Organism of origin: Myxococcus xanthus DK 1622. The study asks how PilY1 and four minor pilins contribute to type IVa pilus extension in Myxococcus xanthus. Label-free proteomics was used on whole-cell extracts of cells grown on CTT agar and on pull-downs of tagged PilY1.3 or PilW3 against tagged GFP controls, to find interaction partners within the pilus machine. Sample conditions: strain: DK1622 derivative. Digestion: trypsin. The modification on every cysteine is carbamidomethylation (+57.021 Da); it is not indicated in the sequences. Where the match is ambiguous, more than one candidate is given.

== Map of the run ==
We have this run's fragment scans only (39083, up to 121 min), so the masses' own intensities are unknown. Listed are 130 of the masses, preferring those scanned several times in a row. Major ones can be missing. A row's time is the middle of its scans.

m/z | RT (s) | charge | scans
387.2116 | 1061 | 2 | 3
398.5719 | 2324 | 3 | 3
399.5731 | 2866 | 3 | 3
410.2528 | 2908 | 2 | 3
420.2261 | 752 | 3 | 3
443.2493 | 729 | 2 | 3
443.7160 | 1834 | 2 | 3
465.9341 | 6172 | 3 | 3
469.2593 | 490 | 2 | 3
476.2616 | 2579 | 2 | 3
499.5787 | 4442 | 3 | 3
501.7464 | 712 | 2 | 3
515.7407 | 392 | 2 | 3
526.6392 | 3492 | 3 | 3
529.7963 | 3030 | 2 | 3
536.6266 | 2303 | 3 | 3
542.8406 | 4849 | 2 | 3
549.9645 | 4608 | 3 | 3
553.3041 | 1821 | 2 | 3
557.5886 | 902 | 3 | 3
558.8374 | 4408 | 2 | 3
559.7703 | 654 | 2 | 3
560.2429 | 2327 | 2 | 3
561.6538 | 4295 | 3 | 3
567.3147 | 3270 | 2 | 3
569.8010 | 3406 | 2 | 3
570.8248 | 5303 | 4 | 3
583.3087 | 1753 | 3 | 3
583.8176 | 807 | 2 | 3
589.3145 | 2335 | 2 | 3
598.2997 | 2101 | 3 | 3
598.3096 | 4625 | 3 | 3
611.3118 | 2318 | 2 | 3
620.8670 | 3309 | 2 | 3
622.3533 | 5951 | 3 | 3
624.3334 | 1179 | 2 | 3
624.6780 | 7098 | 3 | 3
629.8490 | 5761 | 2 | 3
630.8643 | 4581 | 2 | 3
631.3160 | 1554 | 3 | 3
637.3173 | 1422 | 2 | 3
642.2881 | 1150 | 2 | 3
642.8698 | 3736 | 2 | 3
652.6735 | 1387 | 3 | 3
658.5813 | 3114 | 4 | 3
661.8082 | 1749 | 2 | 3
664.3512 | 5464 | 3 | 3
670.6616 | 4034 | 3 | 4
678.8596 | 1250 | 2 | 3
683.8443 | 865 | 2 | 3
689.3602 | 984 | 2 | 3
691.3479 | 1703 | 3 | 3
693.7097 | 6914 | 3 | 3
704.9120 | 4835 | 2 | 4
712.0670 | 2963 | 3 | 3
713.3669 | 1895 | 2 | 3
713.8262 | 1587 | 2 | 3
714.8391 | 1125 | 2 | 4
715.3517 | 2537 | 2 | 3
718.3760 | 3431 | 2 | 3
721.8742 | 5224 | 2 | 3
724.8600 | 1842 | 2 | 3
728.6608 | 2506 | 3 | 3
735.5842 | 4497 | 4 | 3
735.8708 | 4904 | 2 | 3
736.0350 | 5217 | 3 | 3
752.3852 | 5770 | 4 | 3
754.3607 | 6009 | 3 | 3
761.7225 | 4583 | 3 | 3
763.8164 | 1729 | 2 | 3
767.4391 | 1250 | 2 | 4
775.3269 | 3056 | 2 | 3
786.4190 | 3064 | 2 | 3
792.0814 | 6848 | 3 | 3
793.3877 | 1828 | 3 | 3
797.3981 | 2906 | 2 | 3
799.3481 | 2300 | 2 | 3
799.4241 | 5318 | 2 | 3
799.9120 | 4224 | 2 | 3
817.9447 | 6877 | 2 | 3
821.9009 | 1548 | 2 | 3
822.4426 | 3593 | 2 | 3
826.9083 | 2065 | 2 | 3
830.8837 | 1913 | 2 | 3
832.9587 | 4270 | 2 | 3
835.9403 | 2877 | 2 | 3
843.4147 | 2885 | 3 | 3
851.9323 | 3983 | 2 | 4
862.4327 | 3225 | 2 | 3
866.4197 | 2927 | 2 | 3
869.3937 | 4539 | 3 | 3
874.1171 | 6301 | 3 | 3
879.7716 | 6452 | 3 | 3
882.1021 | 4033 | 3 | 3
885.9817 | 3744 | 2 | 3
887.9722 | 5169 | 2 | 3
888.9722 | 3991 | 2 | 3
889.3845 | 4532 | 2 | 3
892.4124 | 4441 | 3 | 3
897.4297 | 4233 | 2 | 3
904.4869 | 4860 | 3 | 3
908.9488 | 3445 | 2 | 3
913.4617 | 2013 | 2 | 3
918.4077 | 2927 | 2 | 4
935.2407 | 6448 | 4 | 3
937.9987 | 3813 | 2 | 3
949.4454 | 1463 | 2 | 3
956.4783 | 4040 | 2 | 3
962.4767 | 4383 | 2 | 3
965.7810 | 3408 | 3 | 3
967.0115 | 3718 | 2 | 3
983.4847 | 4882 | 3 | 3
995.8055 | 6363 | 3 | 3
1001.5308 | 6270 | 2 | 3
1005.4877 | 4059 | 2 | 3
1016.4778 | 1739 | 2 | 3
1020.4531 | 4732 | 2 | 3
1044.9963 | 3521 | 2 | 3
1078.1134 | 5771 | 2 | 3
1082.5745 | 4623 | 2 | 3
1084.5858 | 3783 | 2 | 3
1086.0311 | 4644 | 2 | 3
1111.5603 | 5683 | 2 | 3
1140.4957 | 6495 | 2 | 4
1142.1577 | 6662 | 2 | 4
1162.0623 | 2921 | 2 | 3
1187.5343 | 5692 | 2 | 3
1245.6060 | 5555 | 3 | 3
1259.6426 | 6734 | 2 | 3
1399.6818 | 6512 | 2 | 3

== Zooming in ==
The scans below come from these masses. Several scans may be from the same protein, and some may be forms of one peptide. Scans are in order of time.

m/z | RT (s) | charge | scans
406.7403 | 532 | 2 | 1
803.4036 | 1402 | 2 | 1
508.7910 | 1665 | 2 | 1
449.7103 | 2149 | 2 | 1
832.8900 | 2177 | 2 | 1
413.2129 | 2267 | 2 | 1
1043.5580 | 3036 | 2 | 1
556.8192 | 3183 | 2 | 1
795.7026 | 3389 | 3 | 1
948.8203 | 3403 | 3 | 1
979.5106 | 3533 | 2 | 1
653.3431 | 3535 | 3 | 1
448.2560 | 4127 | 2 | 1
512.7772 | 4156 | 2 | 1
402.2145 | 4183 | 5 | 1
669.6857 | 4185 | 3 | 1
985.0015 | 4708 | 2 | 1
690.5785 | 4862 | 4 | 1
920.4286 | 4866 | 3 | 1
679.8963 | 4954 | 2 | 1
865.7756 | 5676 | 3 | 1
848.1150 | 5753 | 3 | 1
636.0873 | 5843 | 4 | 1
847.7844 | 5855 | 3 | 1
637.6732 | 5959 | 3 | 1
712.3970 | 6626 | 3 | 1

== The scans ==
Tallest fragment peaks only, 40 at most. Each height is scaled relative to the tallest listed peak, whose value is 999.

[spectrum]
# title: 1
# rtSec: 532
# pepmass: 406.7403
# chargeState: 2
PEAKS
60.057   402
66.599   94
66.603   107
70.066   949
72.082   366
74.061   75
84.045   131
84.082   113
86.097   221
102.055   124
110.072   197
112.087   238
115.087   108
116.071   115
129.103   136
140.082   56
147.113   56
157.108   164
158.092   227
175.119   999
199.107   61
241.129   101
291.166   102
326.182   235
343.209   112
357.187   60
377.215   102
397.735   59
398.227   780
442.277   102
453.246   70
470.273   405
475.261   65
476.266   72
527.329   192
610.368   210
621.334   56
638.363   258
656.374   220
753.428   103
Ranking:
1. REALPAR, 0.99
Assignments: imm(P) = 70.07 | imm(E-18) = 84.05 | imm(L/I) = 86.10 | imm(E) = 102.06 | imm(R-17) = 112.09 | y1-18 = 157.11 | y1-17 = 158.09 | y1 = 175.12 | y3-17 = 326.18 | y3 = 343.21 | b3 = 357.19 | p-18(2+) = 397.74 | p-17(2+) = 398.23 | a4 = 442.28 | b4-17 = 453.25 | b4 = 470.27 | y5 = 527.33 | a6 = 610.37 | b6-17 = 621.33 | b6 = 638.36 | y6 = 656.37

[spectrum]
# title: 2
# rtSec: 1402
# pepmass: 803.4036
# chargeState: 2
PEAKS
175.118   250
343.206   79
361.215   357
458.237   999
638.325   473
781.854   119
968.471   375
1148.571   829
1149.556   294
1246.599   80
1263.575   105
Ranking:
1. SVRDGQPLDTYQAR, 0.90
Assignments: y1 = 175.12 | b3 = 343.21 | b4 = 458.24 | y5 = 638.33 | b9 = 968.47 | y10 = 1148.57 | y11 = 1263.58

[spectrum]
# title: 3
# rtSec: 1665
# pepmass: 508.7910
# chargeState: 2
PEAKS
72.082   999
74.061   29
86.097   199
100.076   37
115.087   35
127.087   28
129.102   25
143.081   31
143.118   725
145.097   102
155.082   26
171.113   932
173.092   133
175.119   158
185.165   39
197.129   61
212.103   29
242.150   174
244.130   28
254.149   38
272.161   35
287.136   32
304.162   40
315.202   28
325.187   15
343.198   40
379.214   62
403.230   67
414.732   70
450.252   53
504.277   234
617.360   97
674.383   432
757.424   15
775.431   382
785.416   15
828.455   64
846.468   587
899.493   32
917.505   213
Ranking:
1. VAATGLTVER, 0.99
Assignments: imm(V) = 72.08 | imm(T) = 74.06 | imm(L/I) = 86.10 | internal AA-28 = 115.09 | internal AA = 143.08 | a2 = 143.12 | internal AT-28 = 145.10 | internal AT-18 = 155.08 | b2 = 171.11 | internal AT = 173.09 | y1 = 175.12 | b3 = 242.15 | internal AAT = 244.13 | internal TGL-18 = 254.15 | internal TGL = 272.16 | y2-17 = 287.14 | y2 = 304.16 | a4 = 315.20 | b4-18 = 325.19 | b4 = 343.20 | y7-18(2+) = 379.21 | y3 = 403.23 | y8-18(2+) = 414.73 | y9-18(2+) = 450.25 | y4 = 504.28 | y5 = 617.36 | y6 = 674.38 | y7-18 = 757.42 | y7 = 775.43 | y8-18 = 828.46 | y8 = 846.47 | y9-18 = 899.49 | y9 = 917.51

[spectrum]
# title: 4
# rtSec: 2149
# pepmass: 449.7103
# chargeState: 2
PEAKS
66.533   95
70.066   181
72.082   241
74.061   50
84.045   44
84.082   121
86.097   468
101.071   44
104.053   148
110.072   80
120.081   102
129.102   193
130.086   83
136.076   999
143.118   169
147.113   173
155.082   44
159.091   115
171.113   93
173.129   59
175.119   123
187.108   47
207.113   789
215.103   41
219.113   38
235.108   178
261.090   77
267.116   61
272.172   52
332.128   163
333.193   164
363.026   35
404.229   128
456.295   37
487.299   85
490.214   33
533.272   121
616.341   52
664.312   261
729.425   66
Ranking:
1. AYMEAWK, 0.99
Assignments: imm(E-18) = 84.05 | imm(K-17) = 84.08 | imm(M) = 104.05 | y1-18 = 129.10 | y1-17 = 130.09 | imm(Y) = 136.08 | y1 = 147.11 | imm(W) = 159.09 | a2 = 207.11 | b2 = 235.11 | internal ME = 261.09 | internal MEA = 332.13 | y2 = 333.19 | y3 = 404.23 | y4 = 533.27 | y5 = 664.31

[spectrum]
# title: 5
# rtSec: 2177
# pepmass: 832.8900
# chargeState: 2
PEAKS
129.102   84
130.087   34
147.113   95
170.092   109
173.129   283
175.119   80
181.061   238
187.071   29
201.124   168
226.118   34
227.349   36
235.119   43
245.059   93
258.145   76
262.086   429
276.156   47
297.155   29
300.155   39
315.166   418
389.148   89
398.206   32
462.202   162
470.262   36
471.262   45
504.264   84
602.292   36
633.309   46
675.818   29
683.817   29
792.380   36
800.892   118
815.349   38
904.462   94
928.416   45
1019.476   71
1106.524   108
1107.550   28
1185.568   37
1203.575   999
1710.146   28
Ranking:
1. TVNM(+15.99)PSDATVEDIEK, 0.99
Assignments: y1-18 = 129.10 | y1-17 = 130.09 | y1 = 147.11 | a2 = 173.13 | internal DA = 187.07 | b2 = 201.12 | y2-18 = 258.15 | internal NM(+15.99) = 262.09 | y2 = 276.16 | b3-18 = 297.16 | b3 = 315.17 | b4-64 = 398.21 | b4 = 462.20 | y4 = 504.26 | y11(2+) = 602.29 | y5 = 633.31 | p-64(2+) = 800.89 | y8 = 904.46 | y10 = 1106.52 | y11-18 = 1185.57 | y11 = 1203.58

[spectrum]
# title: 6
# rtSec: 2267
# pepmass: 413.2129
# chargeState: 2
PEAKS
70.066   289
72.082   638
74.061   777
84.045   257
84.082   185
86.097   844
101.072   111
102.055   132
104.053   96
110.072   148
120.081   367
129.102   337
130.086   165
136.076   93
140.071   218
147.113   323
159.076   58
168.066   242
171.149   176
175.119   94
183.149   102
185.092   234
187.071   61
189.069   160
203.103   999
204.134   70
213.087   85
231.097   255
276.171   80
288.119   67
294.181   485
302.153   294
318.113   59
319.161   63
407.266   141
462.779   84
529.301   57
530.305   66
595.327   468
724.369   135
Ranking:
1. TEGMLFK, 0.99
Assignments: a1 = 74.06 | imm(E-18) = 84.05 | imm(K-17) = 84.08 | imm(L/I) = 86.10 | imm(E) = 102.06 | imm(M) = 104.05 | imm(F) = 120.08 | y1-18 = 129.10 | y1-17 = 130.09 | y1 = 147.11 | internal EG-28 = 159.08 | internal EG = 187.07 | internal GM = 189.07 | a2 = 203.10 | b2-18 = 213.09 | b2 = 231.10 | y2-18 = 276.17 | b3 = 288.12 | y2 = 294.18 | internal GML = 302.15 | internal EGM = 318.11 | y3 = 407.27 | y5 = 595.33 | y6 = 724.37

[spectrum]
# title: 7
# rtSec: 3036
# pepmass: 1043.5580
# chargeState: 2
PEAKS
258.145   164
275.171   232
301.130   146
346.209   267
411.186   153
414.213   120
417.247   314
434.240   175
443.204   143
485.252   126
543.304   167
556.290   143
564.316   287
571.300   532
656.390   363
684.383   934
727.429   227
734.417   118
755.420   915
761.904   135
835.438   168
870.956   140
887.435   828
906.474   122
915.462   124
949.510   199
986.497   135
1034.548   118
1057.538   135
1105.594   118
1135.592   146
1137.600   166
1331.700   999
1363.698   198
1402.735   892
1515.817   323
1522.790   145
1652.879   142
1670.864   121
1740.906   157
Ranking:
1. KAAYHIAPEGVSQGLFAAQK, 0.99
Assignments: y2-17 = 258.15 | y2 = 275.17 | internal YH = 301.13 | y3 = 346.21 | internal YHI = 414.21 | y4 = 417.25 | b4 = 434.24 | internal AAYH = 443.20 | internal AYHI = 485.25 | a5 = 543.30 | y5 = 564.32 | b5 = 571.30 | a6 = 656.39 | b6 = 684.38 | a7 = 727.43 | y7 = 734.42 | b7 = 755.42 | b15(2+) = 761.90 | b16(2+) = 835.44 | b17(2+) = 870.96 | b18(2+) = 906.47 | y9 = 949.51 | p-18(2+) = 1034.55 | y11 = 1105.59 | b11 = 1137.60 | y13 = 1331.70 | y14 = 1402.74 | y15 = 1515.82 | b15 = 1522.79 | y16 = 1652.88 | b17 = 1740.91

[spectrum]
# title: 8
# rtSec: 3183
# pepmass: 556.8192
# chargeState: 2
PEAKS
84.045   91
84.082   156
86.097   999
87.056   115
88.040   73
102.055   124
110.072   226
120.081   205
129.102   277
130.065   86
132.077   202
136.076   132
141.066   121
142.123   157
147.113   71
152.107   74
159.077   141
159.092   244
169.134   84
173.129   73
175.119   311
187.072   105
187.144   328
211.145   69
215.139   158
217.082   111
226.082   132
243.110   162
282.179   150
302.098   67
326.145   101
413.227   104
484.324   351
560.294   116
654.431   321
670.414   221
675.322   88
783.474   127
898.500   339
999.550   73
Ranking:
1. NQTVPLALEK, 0.65
Assignments: imm(E-18) = 84.05 | imm(K-17) = 84.08 | imm(L/I) = 86.10 | a1 = 87.06 | imm(E) = 102.06 | y1-18 = 129.10 | y1 = 147.11 | b2-17 = 226.08 | b2 = 243.11 | internal PLA = 282.18 | b3-18 = 326.15 | y6 = 670.41

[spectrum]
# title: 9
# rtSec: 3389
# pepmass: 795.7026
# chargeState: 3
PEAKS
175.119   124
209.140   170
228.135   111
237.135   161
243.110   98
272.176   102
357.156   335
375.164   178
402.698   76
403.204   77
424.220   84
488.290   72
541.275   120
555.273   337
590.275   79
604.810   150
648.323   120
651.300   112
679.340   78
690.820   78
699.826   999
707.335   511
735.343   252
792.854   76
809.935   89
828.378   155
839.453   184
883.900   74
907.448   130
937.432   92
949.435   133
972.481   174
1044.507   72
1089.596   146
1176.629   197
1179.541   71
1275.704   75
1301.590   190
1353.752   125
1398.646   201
Ranking:
1. STWLNQADAPPCHTCGAIMVR, 0.99
Assignments: y1 = 175.12 | internal LN = 228.14 | internal NQ = 243.11 | b3-18 = 357.16 | b3 = 375.16 | y11(2+) = 651.30 | y12-18(2+) = 690.82 | y12(2+) = 699.83 | y13(2+) = 735.34 | y14(2+) = 792.85 | y15(2+) = 828.38 | y16-17(2+) = 883.90 | y8 = 907.45 | y17(2+) = 949.44 | y9 = 1044.51 | y11 = 1301.59 | y12 = 1398.65

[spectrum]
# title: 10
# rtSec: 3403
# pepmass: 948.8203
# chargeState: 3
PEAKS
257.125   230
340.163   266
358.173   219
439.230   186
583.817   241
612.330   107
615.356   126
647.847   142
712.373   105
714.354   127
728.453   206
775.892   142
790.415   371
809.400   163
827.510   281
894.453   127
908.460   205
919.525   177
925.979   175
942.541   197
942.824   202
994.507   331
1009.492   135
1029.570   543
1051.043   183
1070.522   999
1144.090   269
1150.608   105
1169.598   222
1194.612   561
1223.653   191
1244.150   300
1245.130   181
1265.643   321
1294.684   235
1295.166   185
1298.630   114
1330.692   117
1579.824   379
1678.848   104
Ranking: no confident match

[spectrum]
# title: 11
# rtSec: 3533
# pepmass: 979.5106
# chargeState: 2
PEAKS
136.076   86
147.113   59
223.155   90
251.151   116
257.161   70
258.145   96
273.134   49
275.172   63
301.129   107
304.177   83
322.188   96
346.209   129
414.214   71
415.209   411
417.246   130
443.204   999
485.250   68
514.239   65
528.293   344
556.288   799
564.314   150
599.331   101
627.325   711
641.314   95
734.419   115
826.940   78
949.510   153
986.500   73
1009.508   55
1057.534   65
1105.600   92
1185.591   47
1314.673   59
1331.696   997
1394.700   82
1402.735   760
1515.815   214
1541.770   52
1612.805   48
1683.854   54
Compared with scan 7, the neutral mass is about 128.09 Da lighter. The peaks in common include scan 7's y4, y5, y7, y9, y11, y13, y14 and y15. Moved by the same mass: scan 7's b5 to 443.20 (b4 here), b6 to 556.29 (b5 here), b7 to 627.33 (b6 here), b11 to 1009.51 (b10 here), b15 to 1394.70 (b14 here).
Ranking:
1. AAYHIAPEGVSQGLFAAQK, 0.99
Assignments: imm(Y) = 136.08 | y1 = 147.11 | internal HI-28 = 223.16 | internal HI = 251.15 | y2-18 = 257.16 | y2-17 = 258.15 | internal YH-28 = 273.13 | y2 = 275.17 | internal YH = 301.13 | internal HIA = 322.19 | y3 = 346.21 | internal YHI = 414.21 | a4 = 415.21 | y4 = 417.25 | b4 = 443.20 | internal AYHI = 485.25 | a5 = 528.29 | b5 = 556.29 | y5 = 564.31 | a6 = 599.33 | b6 = 627.33 | b13(2+) = 641.31 | y7 = 734.42 | y16(2+) = 826.94 | y9 = 949.51 | b10 = 1009.51 | y11 = 1105.60 | y13-17 = 1314.67 | y13 = 1331.70 | b14 = 1394.70 | y14 = 1402.74 | y15 = 1515.82 | b15 = 1541.77 | b16 = 1612.81 | b17 = 1683.85

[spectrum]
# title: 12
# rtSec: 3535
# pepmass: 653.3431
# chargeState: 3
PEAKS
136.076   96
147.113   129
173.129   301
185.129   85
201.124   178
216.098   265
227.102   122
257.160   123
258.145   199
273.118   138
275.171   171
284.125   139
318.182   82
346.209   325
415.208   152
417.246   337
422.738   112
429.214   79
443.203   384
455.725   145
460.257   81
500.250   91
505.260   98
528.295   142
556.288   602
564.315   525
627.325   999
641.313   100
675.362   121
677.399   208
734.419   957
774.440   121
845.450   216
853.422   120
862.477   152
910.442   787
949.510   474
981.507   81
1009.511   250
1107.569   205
The same neutral mass as scan 11, at another charge and at about the same time. Recurring here: that scan's b13(2+), y1, y2, y3, y4, y5, y7 and y9.
Ranking:
1. AAYHIAPEGVSQGLFAAQK, 0.99
Assignments: imm(Y) = 136.08 | y1 = 147.11 | internal IA = 185.13 | internal SQ = 216.10 | internal PE = 227.10 | y2-18 = 257.16 | y2-17 = 258.15 | internal SQG = 273.12 | y2 = 275.17 | internal PEG = 284.13 | internal GLF = 318.18 | y3 = 346.21 | a4 = 415.21 | y4 = 417.25 | b4 = 443.20 | b9(2+) = 455.73 | b10(2+) = 505.26 | a5 = 528.30 | b5 = 556.29 | y5 = 564.32 | b6 = 627.33 | b13(2+) = 641.31 | y6 = 677.40 | y7 = 734.42 | y8-17 = 845.45 | b8 = 853.42 | y8 = 862.48 | b9 = 910.44 | y9 = 949.51 | b10 = 1009.51

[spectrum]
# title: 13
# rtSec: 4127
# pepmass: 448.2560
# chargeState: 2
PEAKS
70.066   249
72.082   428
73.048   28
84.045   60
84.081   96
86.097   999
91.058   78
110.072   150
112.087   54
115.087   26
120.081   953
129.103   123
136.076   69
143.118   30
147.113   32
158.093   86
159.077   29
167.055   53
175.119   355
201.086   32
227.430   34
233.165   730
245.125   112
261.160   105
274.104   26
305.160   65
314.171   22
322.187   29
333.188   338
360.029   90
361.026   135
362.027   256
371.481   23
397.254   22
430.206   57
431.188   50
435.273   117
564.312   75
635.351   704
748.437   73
Ranking:
1. FIAELFR, 0.99
Assignments: imm(E-18) = 84.05 | imm(L/I) = 86.10 | imm(R-17) = 112.09 | imm(F) = 120.08 | y1-17 = 158.09 | y1 = 175.12 | internal AE = 201.09 | a2 = 233.17 | b2 = 261.16 | y2-17 = 305.16 | internal IAE = 314.17 | y2 = 322.19 | y3 = 435.27 | y4 = 564.31 | y5 = 635.35 | y6 = 748.44

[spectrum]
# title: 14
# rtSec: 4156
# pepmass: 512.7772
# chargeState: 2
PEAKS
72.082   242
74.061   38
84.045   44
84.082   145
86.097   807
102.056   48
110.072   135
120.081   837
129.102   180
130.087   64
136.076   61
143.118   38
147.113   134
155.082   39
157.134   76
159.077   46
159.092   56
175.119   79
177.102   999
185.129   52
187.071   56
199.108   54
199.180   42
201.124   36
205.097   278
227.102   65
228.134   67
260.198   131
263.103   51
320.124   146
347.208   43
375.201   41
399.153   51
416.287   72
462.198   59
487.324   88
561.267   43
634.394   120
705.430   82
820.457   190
Ranking:
1. GFDAFAGVIK, 0.99
Assignments: imm(V) = 72.08 | imm(K-17) = 84.08 | imm(L/I) = 86.10 | imm(F) = 120.08 | y1-18 = 129.10 | y1-17 = 130.09 | y1 = 147.11 | internal DA-28 = 159.08 | a2 = 177.10 | internal DA = 187.07 | b2 = 205.10 | internal AGV = 228.13 | y2 = 260.20 | internal FD = 263.10 | b3 = 320.12 | internal FAGV = 375.20 | y4 = 416.29 | y5 = 487.32 | y6 = 634.39 | y7 = 705.43 | y8 = 820.46

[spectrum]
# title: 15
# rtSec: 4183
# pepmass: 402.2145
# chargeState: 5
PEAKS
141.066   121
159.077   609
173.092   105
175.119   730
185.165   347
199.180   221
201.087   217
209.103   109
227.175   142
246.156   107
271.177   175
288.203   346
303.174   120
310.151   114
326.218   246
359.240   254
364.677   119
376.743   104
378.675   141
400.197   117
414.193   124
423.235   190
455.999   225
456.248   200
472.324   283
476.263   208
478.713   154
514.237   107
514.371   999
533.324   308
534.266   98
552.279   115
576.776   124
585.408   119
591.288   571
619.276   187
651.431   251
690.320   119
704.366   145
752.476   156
Ranking:
1. DADREAFHAELTHLLLR, 0.90
Assignments: a2 = 159.08 | internal EA-28 = 173.09 | y1 = 175.12 | internal LL-28 = 199.18 | internal EA = 201.09 | internal HA = 209.10 | internal LL = 227.18 | y2-17 = 271.18 | y2 = 288.20 | y5(2+) = 326.22 | y6(2+) = 376.74 | y4 = 514.37 | y9(2+) = 533.32 | y5 = 651.43 | y6 = 752.48

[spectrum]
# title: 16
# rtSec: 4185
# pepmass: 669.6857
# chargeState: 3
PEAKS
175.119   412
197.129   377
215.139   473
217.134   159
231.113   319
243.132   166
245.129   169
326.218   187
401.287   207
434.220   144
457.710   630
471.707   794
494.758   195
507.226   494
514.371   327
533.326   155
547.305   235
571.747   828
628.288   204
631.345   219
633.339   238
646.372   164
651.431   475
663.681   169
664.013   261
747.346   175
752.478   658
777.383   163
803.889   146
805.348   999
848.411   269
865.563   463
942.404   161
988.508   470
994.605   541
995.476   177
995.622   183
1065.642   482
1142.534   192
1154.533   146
Same neutral mass as scan 15, in a different charge state and at about the same time. Recurring here: scan 15's y1, y4, y5, y5(2+), y6 and y9(2+).
Ranking:
1. DADREAFHAELTHLLLR, 0.99
Assignments: y1 = 175.12 | internal LT-18 = 197.13 | internal LT = 215.14 | internal EL = 243.13 | y5(2+) = 326.22 | y3 = 401.29 | b8(2+) = 471.71 | b9(2+) = 507.23 | y4 = 514.37 | y9(2+) = 533.33 | b10(2+) = 571.75 | b11(2+) = 628.29 | y16(3+) = 631.35 | y5 = 651.43 | p-18(3+) = 663.68 | p-17(3+) = 664.01 | b13(2+) = 747.35 | y6 = 752.48 | b14(2+) = 803.89 | b7 = 805.35 | y7 = 865.56 | b8 = 942.40 | y8 = 994.61 | y9 = 1065.64

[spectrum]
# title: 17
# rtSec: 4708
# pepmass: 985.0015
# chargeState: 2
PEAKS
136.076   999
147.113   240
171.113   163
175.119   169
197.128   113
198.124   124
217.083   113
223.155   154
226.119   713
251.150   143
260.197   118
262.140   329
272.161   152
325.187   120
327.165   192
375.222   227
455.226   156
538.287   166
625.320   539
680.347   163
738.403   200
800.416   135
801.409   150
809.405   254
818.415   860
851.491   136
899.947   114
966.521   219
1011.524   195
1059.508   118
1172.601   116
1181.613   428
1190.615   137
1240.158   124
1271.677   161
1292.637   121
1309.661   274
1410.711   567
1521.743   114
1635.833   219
Ranking:
1. LGYPQTQSQDIISYLDK, 0.99
Assignments: imm(Y) = 136.08 | y1 = 147.11 | b2 = 171.11 | internal PQ-28 = 198.12 | internal PQ = 226.12 | y2 = 262.14 | internal PQT = 327.17 | y3 = 375.22 | internal PQTQ = 455.23 | y4 = 538.29 | y5 = 625.32 | y6 = 738.40 | y14-18(2+) = 809.41 | y14(2+) = 818.42 | y7 = 851.49 | y15(2+) = 899.95 | y8 = 966.52 | y10 = 1181.61 | y11-17 = 1292.64 | y11 = 1309.66 | y12 = 1410.71 | y13-17 = 1521.74 | y14 = 1635.83

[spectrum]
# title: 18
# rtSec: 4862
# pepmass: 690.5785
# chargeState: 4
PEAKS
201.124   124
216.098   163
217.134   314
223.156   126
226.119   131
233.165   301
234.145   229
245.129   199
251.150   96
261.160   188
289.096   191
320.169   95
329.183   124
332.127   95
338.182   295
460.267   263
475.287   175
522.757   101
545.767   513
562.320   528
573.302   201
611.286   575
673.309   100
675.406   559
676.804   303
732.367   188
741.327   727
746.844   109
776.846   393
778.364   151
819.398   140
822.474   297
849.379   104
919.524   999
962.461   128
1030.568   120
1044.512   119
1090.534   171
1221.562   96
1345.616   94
Ranking:
1. SIHWMGHIQMMEACQPFLSGAISK, 0.99
Assignments: b2 = 201.12 | internal SGA = 216.10 | internal PF-28 = 217.13 | internal IH-28 = 223.16 | internal QP = 226.12 | internal FL-28 = 233.17 | y2 = 234.15 | internal PF = 245.13 | internal IH = 251.15 | internal FL = 261.16 | internal CQ = 289.10 | b3-18 = 320.17 | internal LSGA = 329.18 | internal MEA = 332.13 | b3 = 338.18 | y9(2+) = 460.27 | y5 = 475.29 | b9(2+) = 545.77 | y6 = 562.32 | internal PFLSGA = 573.30 | b10(2+) = 611.29 | y7 = 675.41 | b11(2+) = 676.80 | b12(2+) = 741.33 | b13(2+) = 776.85 | y8 = 822.47 | b7 = 849.38 | y9 = 919.52 | b8 = 962.46 | b9 = 1090.53 | b10 = 1221.56

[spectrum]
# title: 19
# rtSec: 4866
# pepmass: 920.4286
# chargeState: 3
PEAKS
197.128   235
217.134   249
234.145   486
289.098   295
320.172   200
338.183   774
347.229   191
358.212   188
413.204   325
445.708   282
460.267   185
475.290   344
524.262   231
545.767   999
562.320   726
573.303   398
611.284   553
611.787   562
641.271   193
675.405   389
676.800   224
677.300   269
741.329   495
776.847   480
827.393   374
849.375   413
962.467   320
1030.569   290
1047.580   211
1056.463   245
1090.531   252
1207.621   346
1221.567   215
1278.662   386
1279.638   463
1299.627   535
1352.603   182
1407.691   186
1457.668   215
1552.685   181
Same neutral mass as scan 18, at another charge and at about the same time. Shared peaks include that scan's b11(2+), b12(2+), b13(2+), y2, y5, y6, y7 and y9(2+).
Ranking:
1. SIHWMGHIQMMEACQPFLSGAISK, 0.90
Assignments: y2 = 234.15 | internal CQ = 289.10 | b3-18 = 320.17 | b3 = 338.18 | y3 = 347.23 | internal PFL = 358.21 | y9(2+) = 460.27 | y5 = 475.29 | b4 = 524.26 | b9(2+) = 545.77 | y6 = 562.32 | internal PFLSGA = 573.30 | b10(2+) = 611.28 | b10(2+) M+1 = 611.79 | y7 = 675.41 | b11(2+) = 676.80 | b11(2+) M+1 = 677.30 | b12(2+) = 741.33 | b13(2+) = 776.85 | b7 = 849.38 | b8 = 962.47 | y10 = 1047.58 | b9 = 1090.53 | y11 = 1207.62 | b10 = 1221.57 | y12 = 1278.66 | b11 = 1352.60 | y13 = 1407.69 | b13 = 1552.69

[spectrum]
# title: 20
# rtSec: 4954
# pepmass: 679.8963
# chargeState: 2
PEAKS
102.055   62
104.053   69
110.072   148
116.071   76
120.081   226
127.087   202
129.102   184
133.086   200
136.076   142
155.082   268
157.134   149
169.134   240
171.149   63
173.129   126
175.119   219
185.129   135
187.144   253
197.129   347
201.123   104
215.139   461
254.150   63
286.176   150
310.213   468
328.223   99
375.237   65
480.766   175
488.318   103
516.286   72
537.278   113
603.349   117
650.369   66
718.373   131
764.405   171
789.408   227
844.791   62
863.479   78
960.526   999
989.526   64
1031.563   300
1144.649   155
Ranking:
1. ITIAPVNIFAGSR, 0.99
Assignments: imm(F) = 120.08 | internal IA-28 = 157.13 | y1 = 175.12 | internal IA = 185.13 | a2 = 187.14 | b2-18 = 197.13 | b2 = 215.14 | internal TIA = 286.18 | b3-18 = 310.21 | b3 = 328.22 | y9(2+) = 480.77 | y10(2+) = 516.29 | y5 = 537.28 | y6 = 650.37 | y7 = 764.41 | y8 = 863.48 | y9 = 960.53 | y10 = 1031.56 | y11 = 1144.65
Apparently also in the isolation window: GPVSQAHALGESLADDLLSR [z=3] - b2 = 155.08 | b3 = 254.15 | y3 = 375.24 | y4 = 488.32 | y5 = 603.35 | y6 = 718.37 | y7 = 789.41 | y9 = 989.53

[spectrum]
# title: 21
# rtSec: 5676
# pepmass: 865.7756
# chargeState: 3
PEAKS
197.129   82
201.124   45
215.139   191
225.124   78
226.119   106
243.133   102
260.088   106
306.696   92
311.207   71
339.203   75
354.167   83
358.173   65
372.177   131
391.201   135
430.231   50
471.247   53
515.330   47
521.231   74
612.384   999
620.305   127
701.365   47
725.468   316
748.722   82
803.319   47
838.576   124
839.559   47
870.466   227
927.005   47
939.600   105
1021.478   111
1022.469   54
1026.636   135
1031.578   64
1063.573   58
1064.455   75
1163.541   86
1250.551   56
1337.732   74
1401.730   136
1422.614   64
Ranking: none found

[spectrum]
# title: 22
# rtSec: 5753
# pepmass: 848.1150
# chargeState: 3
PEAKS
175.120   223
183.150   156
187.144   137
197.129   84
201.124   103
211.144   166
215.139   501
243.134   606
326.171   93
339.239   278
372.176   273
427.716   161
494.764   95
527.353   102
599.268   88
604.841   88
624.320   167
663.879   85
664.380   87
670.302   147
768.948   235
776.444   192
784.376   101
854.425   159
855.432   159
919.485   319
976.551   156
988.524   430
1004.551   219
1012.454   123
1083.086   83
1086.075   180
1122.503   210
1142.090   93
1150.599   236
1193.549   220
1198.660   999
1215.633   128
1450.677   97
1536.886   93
Ranking:
1. IEEYGLADDPLKPLPDAFAQALR, 0.90
Assignments: y1 = 175.12 | internal PL-28 = 183.15 | internal PL = 211.14 | a2 = 215.14 | b2 = 243.13 | internal DPL = 326.17 | internal PLK = 339.24 | b3 = 372.18 | y9(2+) = 494.76 | y12(2+) = 663.88 | y12(2+) M+1 = 664.38 | y14(2+) = 768.95 | y7 = 776.44 | y17(2+) = 919.49 | y9 = 988.52 | y19(2+) = 1004.55 | y20(2+) = 1086.08 | y21-17(2+) = 1142.09 | y21(2+) = 1150.60 | y11 = 1198.66 | y14 = 1536.89

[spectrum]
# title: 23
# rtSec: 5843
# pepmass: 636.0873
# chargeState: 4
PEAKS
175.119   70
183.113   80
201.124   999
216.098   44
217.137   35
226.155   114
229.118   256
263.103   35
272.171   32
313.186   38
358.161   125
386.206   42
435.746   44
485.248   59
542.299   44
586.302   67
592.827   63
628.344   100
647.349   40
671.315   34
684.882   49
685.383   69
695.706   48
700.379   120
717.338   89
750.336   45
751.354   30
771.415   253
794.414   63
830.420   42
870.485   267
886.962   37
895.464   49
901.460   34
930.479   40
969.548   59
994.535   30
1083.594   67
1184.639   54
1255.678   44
Ranking:
1. DIEVPKSWSMLATNVVASKYFR, 0.99
Assignments: y1 = 175.12 | a2 = 201.12 | internal TN = 216.10 | internal PK = 226.16 | b2 = 229.12 | internal PKS = 313.19 | b3 = 358.16 | y6(2+) = 386.21 | y7(2+) = 435.75 | y3 = 485.25 | y9(2+) = 542.30 | internal PKSWS = 586.30 | y10(2+) = 592.83 | y11(2+) = 628.34 | y12(2+) = 684.88 | y12(2+) M+1 = 685.38 | y18(3+) = 695.71 | y5 = 700.38 | internal PKSWSM = 717.34 | y6 = 771.42 | y7 = 870.49 | y15(2+) = 886.96 | y16(2+) = 930.48 | y8 = 969.55 | y17(2+) = 994.54 | y9 = 1083.59 | y10 = 1184.64 | y11 = 1255.68

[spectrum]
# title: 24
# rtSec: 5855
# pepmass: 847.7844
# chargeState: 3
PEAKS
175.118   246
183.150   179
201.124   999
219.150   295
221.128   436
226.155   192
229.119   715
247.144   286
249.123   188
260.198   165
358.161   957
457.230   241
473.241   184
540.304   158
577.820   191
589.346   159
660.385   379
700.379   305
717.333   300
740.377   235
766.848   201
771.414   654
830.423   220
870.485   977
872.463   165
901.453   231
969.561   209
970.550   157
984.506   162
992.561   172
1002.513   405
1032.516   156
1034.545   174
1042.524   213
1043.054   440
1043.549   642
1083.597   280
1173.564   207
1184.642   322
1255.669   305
Same neutral mass as scan 23, at another charge and at about the same time. Shared peaks include scan 23's b3, y1, y5, y6, y7, y8, y9 and y10.
Ranking:
1. DIEVPKSWSMLATNVVASKYFR, 0.90
Assignments: y1 = 175.12 | a2 = 201.12 | internal PK = 226.16 | b2 = 229.12 | b3 = 358.16 | b4 = 457.23 | y5 = 700.38 | y6 = 771.41 | y7 = 870.49 | y8 = 969.56 | y18-17(2+) = 1034.55 | b9 = 1042.52 | y18(2+) = 1043.05 | y18(2+) M+1 = 1043.55 | y9 = 1083.60 | b10 = 1173.56 | y10 = 1184.64

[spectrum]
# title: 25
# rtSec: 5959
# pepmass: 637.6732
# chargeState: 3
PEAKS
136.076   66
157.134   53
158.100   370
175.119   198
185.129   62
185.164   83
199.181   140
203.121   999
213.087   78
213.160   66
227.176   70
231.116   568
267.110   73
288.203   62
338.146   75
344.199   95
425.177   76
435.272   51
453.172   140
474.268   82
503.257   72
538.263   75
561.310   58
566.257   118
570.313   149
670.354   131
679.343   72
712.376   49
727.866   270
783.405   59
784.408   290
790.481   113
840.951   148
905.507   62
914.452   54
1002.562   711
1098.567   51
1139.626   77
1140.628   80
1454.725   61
Ranking:
1. MVILN(+0.98)AEHPDILEFIR, 0.99
Assignments: y1 = 175.12 | internal VI-28 = 185.16 | internal IL-28 = 199.18 | a2 = 203.12 | internal PD = 213.09 | internal VI = 213.16 | internal IL = 227.18 | b2 = 231.12 | internal EH = 267.11 | y2 = 288.20 | internal AEH = 338.15 | b3 = 344.20 | y3 = 435.27 | internal N(+0.98)AEH = 453.17 | y9-18(2+) = 561.31 | y9(2+) = 570.31 | y11(2+) = 670.35 | y12(2+) = 727.87 | y13(2+) = 784.41 | y6 = 790.48 | y14(2+) = 840.95 | y7 = 905.51 | y8 = 1002.56 | y9 = 1139.63 | y9 M+1 = 1140.63 | y12 = 1454.73

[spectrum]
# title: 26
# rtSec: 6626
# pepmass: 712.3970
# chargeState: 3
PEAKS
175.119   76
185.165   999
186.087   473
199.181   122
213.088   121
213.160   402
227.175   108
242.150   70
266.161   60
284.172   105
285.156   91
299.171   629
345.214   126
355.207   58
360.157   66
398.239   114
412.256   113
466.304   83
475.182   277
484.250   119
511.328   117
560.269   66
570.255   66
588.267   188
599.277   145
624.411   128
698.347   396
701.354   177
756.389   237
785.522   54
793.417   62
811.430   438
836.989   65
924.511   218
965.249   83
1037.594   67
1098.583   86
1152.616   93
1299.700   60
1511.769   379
Ranking:
1. LVGQLIPDFDLLIVDEAHK, 0.99
Assignments: a2 = 185.17 | internal GQ = 186.09 | internal LI-28 = 199.18 | internal PD = 213.09 | b2 = 213.16 | internal LI = 227.18 | internal QL = 242.15 | y2-18 = 266.16 | y2 = 284.17 | internal VGQ = 285.16 | internal GQL = 299.17 | y3 = 355.21 | internal PDF = 360.16 | b4 = 398.24 | internal GQLI = 412.26 | internal PDFD = 475.18 | y4 = 484.25 | b5 = 511.33 | internal PDFDL = 588.27 | y5 = 599.28 | b6 = 624.41 | y6 = 698.35 | internal PDFDLL = 701.35 | y13(2+) = 756.39 | y7-18 = 793.42 | y7 = 811.43 | y8 = 924.51 | y9 = 1037.59 | b10 = 1098.58 | y10 = 1152.62 | y11 = 1299.70 | y13 = 1511.77

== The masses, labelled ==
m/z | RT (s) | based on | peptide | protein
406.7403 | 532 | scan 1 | REALPAR | Vitamin B12-dependent ribonucleotide reductase (Q1D887)
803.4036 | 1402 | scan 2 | SVRDGQPLDTYQAR | Vitamin B12-dependent ribonucleotide reductase (Q1D887)
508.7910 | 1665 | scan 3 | VAATGLTVER | Vitamin B12-dependent ribonucleotide reductase (Q1D887)
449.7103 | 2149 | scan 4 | AYMEAWK | Vitamin B12-dependent ribonucleotide reductase (Q1D887)
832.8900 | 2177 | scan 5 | TVNM(+15.99)PSDATVEDIEK | Vitamin B12-dependent ribonucleotide reductase (Q1D887)
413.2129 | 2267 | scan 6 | TEGMLFK | Vitamin B12-dependent ribonucleotide reductase (Q1D887)
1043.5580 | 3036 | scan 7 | KAAYHIAPEGVSQGLFAAQK | Vitamin B12-dependent ribonucleotide reductase (Q1D887)
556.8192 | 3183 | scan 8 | NQTVPLALEK (uncertain) | Vitamin B12-dependent ribonucleotide reductase (Q1D887), if the peptide is right
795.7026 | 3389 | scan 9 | STWLNQADAPPCHTCGAIMVR | Vitamin B12-dependent ribonucleotide reductase (Q1D887)
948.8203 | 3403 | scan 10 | unassigned | -
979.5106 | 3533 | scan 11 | AAYHIAPEGVSQGLFAAQK | Vitamin B12-dependent ribonucleotide reductase (Q1D887)
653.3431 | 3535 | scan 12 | AAYHIAPEGVSQGLFAAQK | Vitamin B12-dependent ribonucleotide reductase (Q1D887)
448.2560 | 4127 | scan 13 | FIAELFR | Helicase (Q1D4G9)
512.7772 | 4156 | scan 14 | GFDAFAGVIK | Vitamin B12-dependent ribonucleotide reductase (Q1D887)
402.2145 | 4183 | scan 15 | DADREAFHAELTHLLLR | Vitamin B12-dependent ribonucleotide reductase (Q1D887)
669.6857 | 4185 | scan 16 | DADREAFHAELTHLLLR | Vitamin B12-dependent ribonucleotide reductase (Q1D887)
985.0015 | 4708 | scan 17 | LGYPQTQSQDIISYLDK | Vitamin B12-dependent ribonucleotide reductase (Q1D887)
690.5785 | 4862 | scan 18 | SIHWMGHIQMMEACQPFLSGAISK | Vitamin B12-dependent ribonucleotide reductase (Q1D887)
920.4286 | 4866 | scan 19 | SIHWMGHIQMMEACQPFLSGAISK | Vitamin B12-dependent ribonucleotide reductase (Q1D887)
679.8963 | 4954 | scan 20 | ITIAPVNIFAGSR | Helicase (Q1D4G9)
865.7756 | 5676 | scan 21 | unassigned | -
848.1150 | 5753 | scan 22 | IEEYGLADDPLKPLPDAFAQALR | Helicase (Q1D4G9)
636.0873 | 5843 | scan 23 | DIEVPKSWSMLATNVVASKYFR | Vitamin B12-dependent ribonucleotide reductase (Q1D887)
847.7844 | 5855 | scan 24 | DIEVPKSWSMLATNVVASKYFR | Vitamin B12-dependent ribonucleotide reductase (Q1D887)
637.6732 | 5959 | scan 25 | MVILN(+0.98)AEHPDILEFIR | Vitamin B12-dependent ribonucleotide reductase (Q1D887)
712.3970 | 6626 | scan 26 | LVGQLIPDFDLLIVDEAHK | Helicase (Q1D4G9)

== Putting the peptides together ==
- Scans 1, 2, 3, 4, 5, 6, 7, 9, 11, 12, 14, 15, 16, 17, 18, 19, 23, 24 and 25: 15 peptides of Vitamin B12-dependent ribonucleotide reductase (MXAN_2925, Q1D887). These scans cover residues 24-33, 68-89, 125-141, 183-189, 223-232, 243-258, 316-329, 510-529, 601-617, 647-692, 872-878 and 893-913 of its 930 residues. Scan 8 may belong here too.
- Scans 13, 20, 22 and 26: 4 peptides of Helicase (MXAN_4279, Q1D4G9). These scans cover residues 148-160, 263-281, 452-458 and 957-979 of its 993 residues.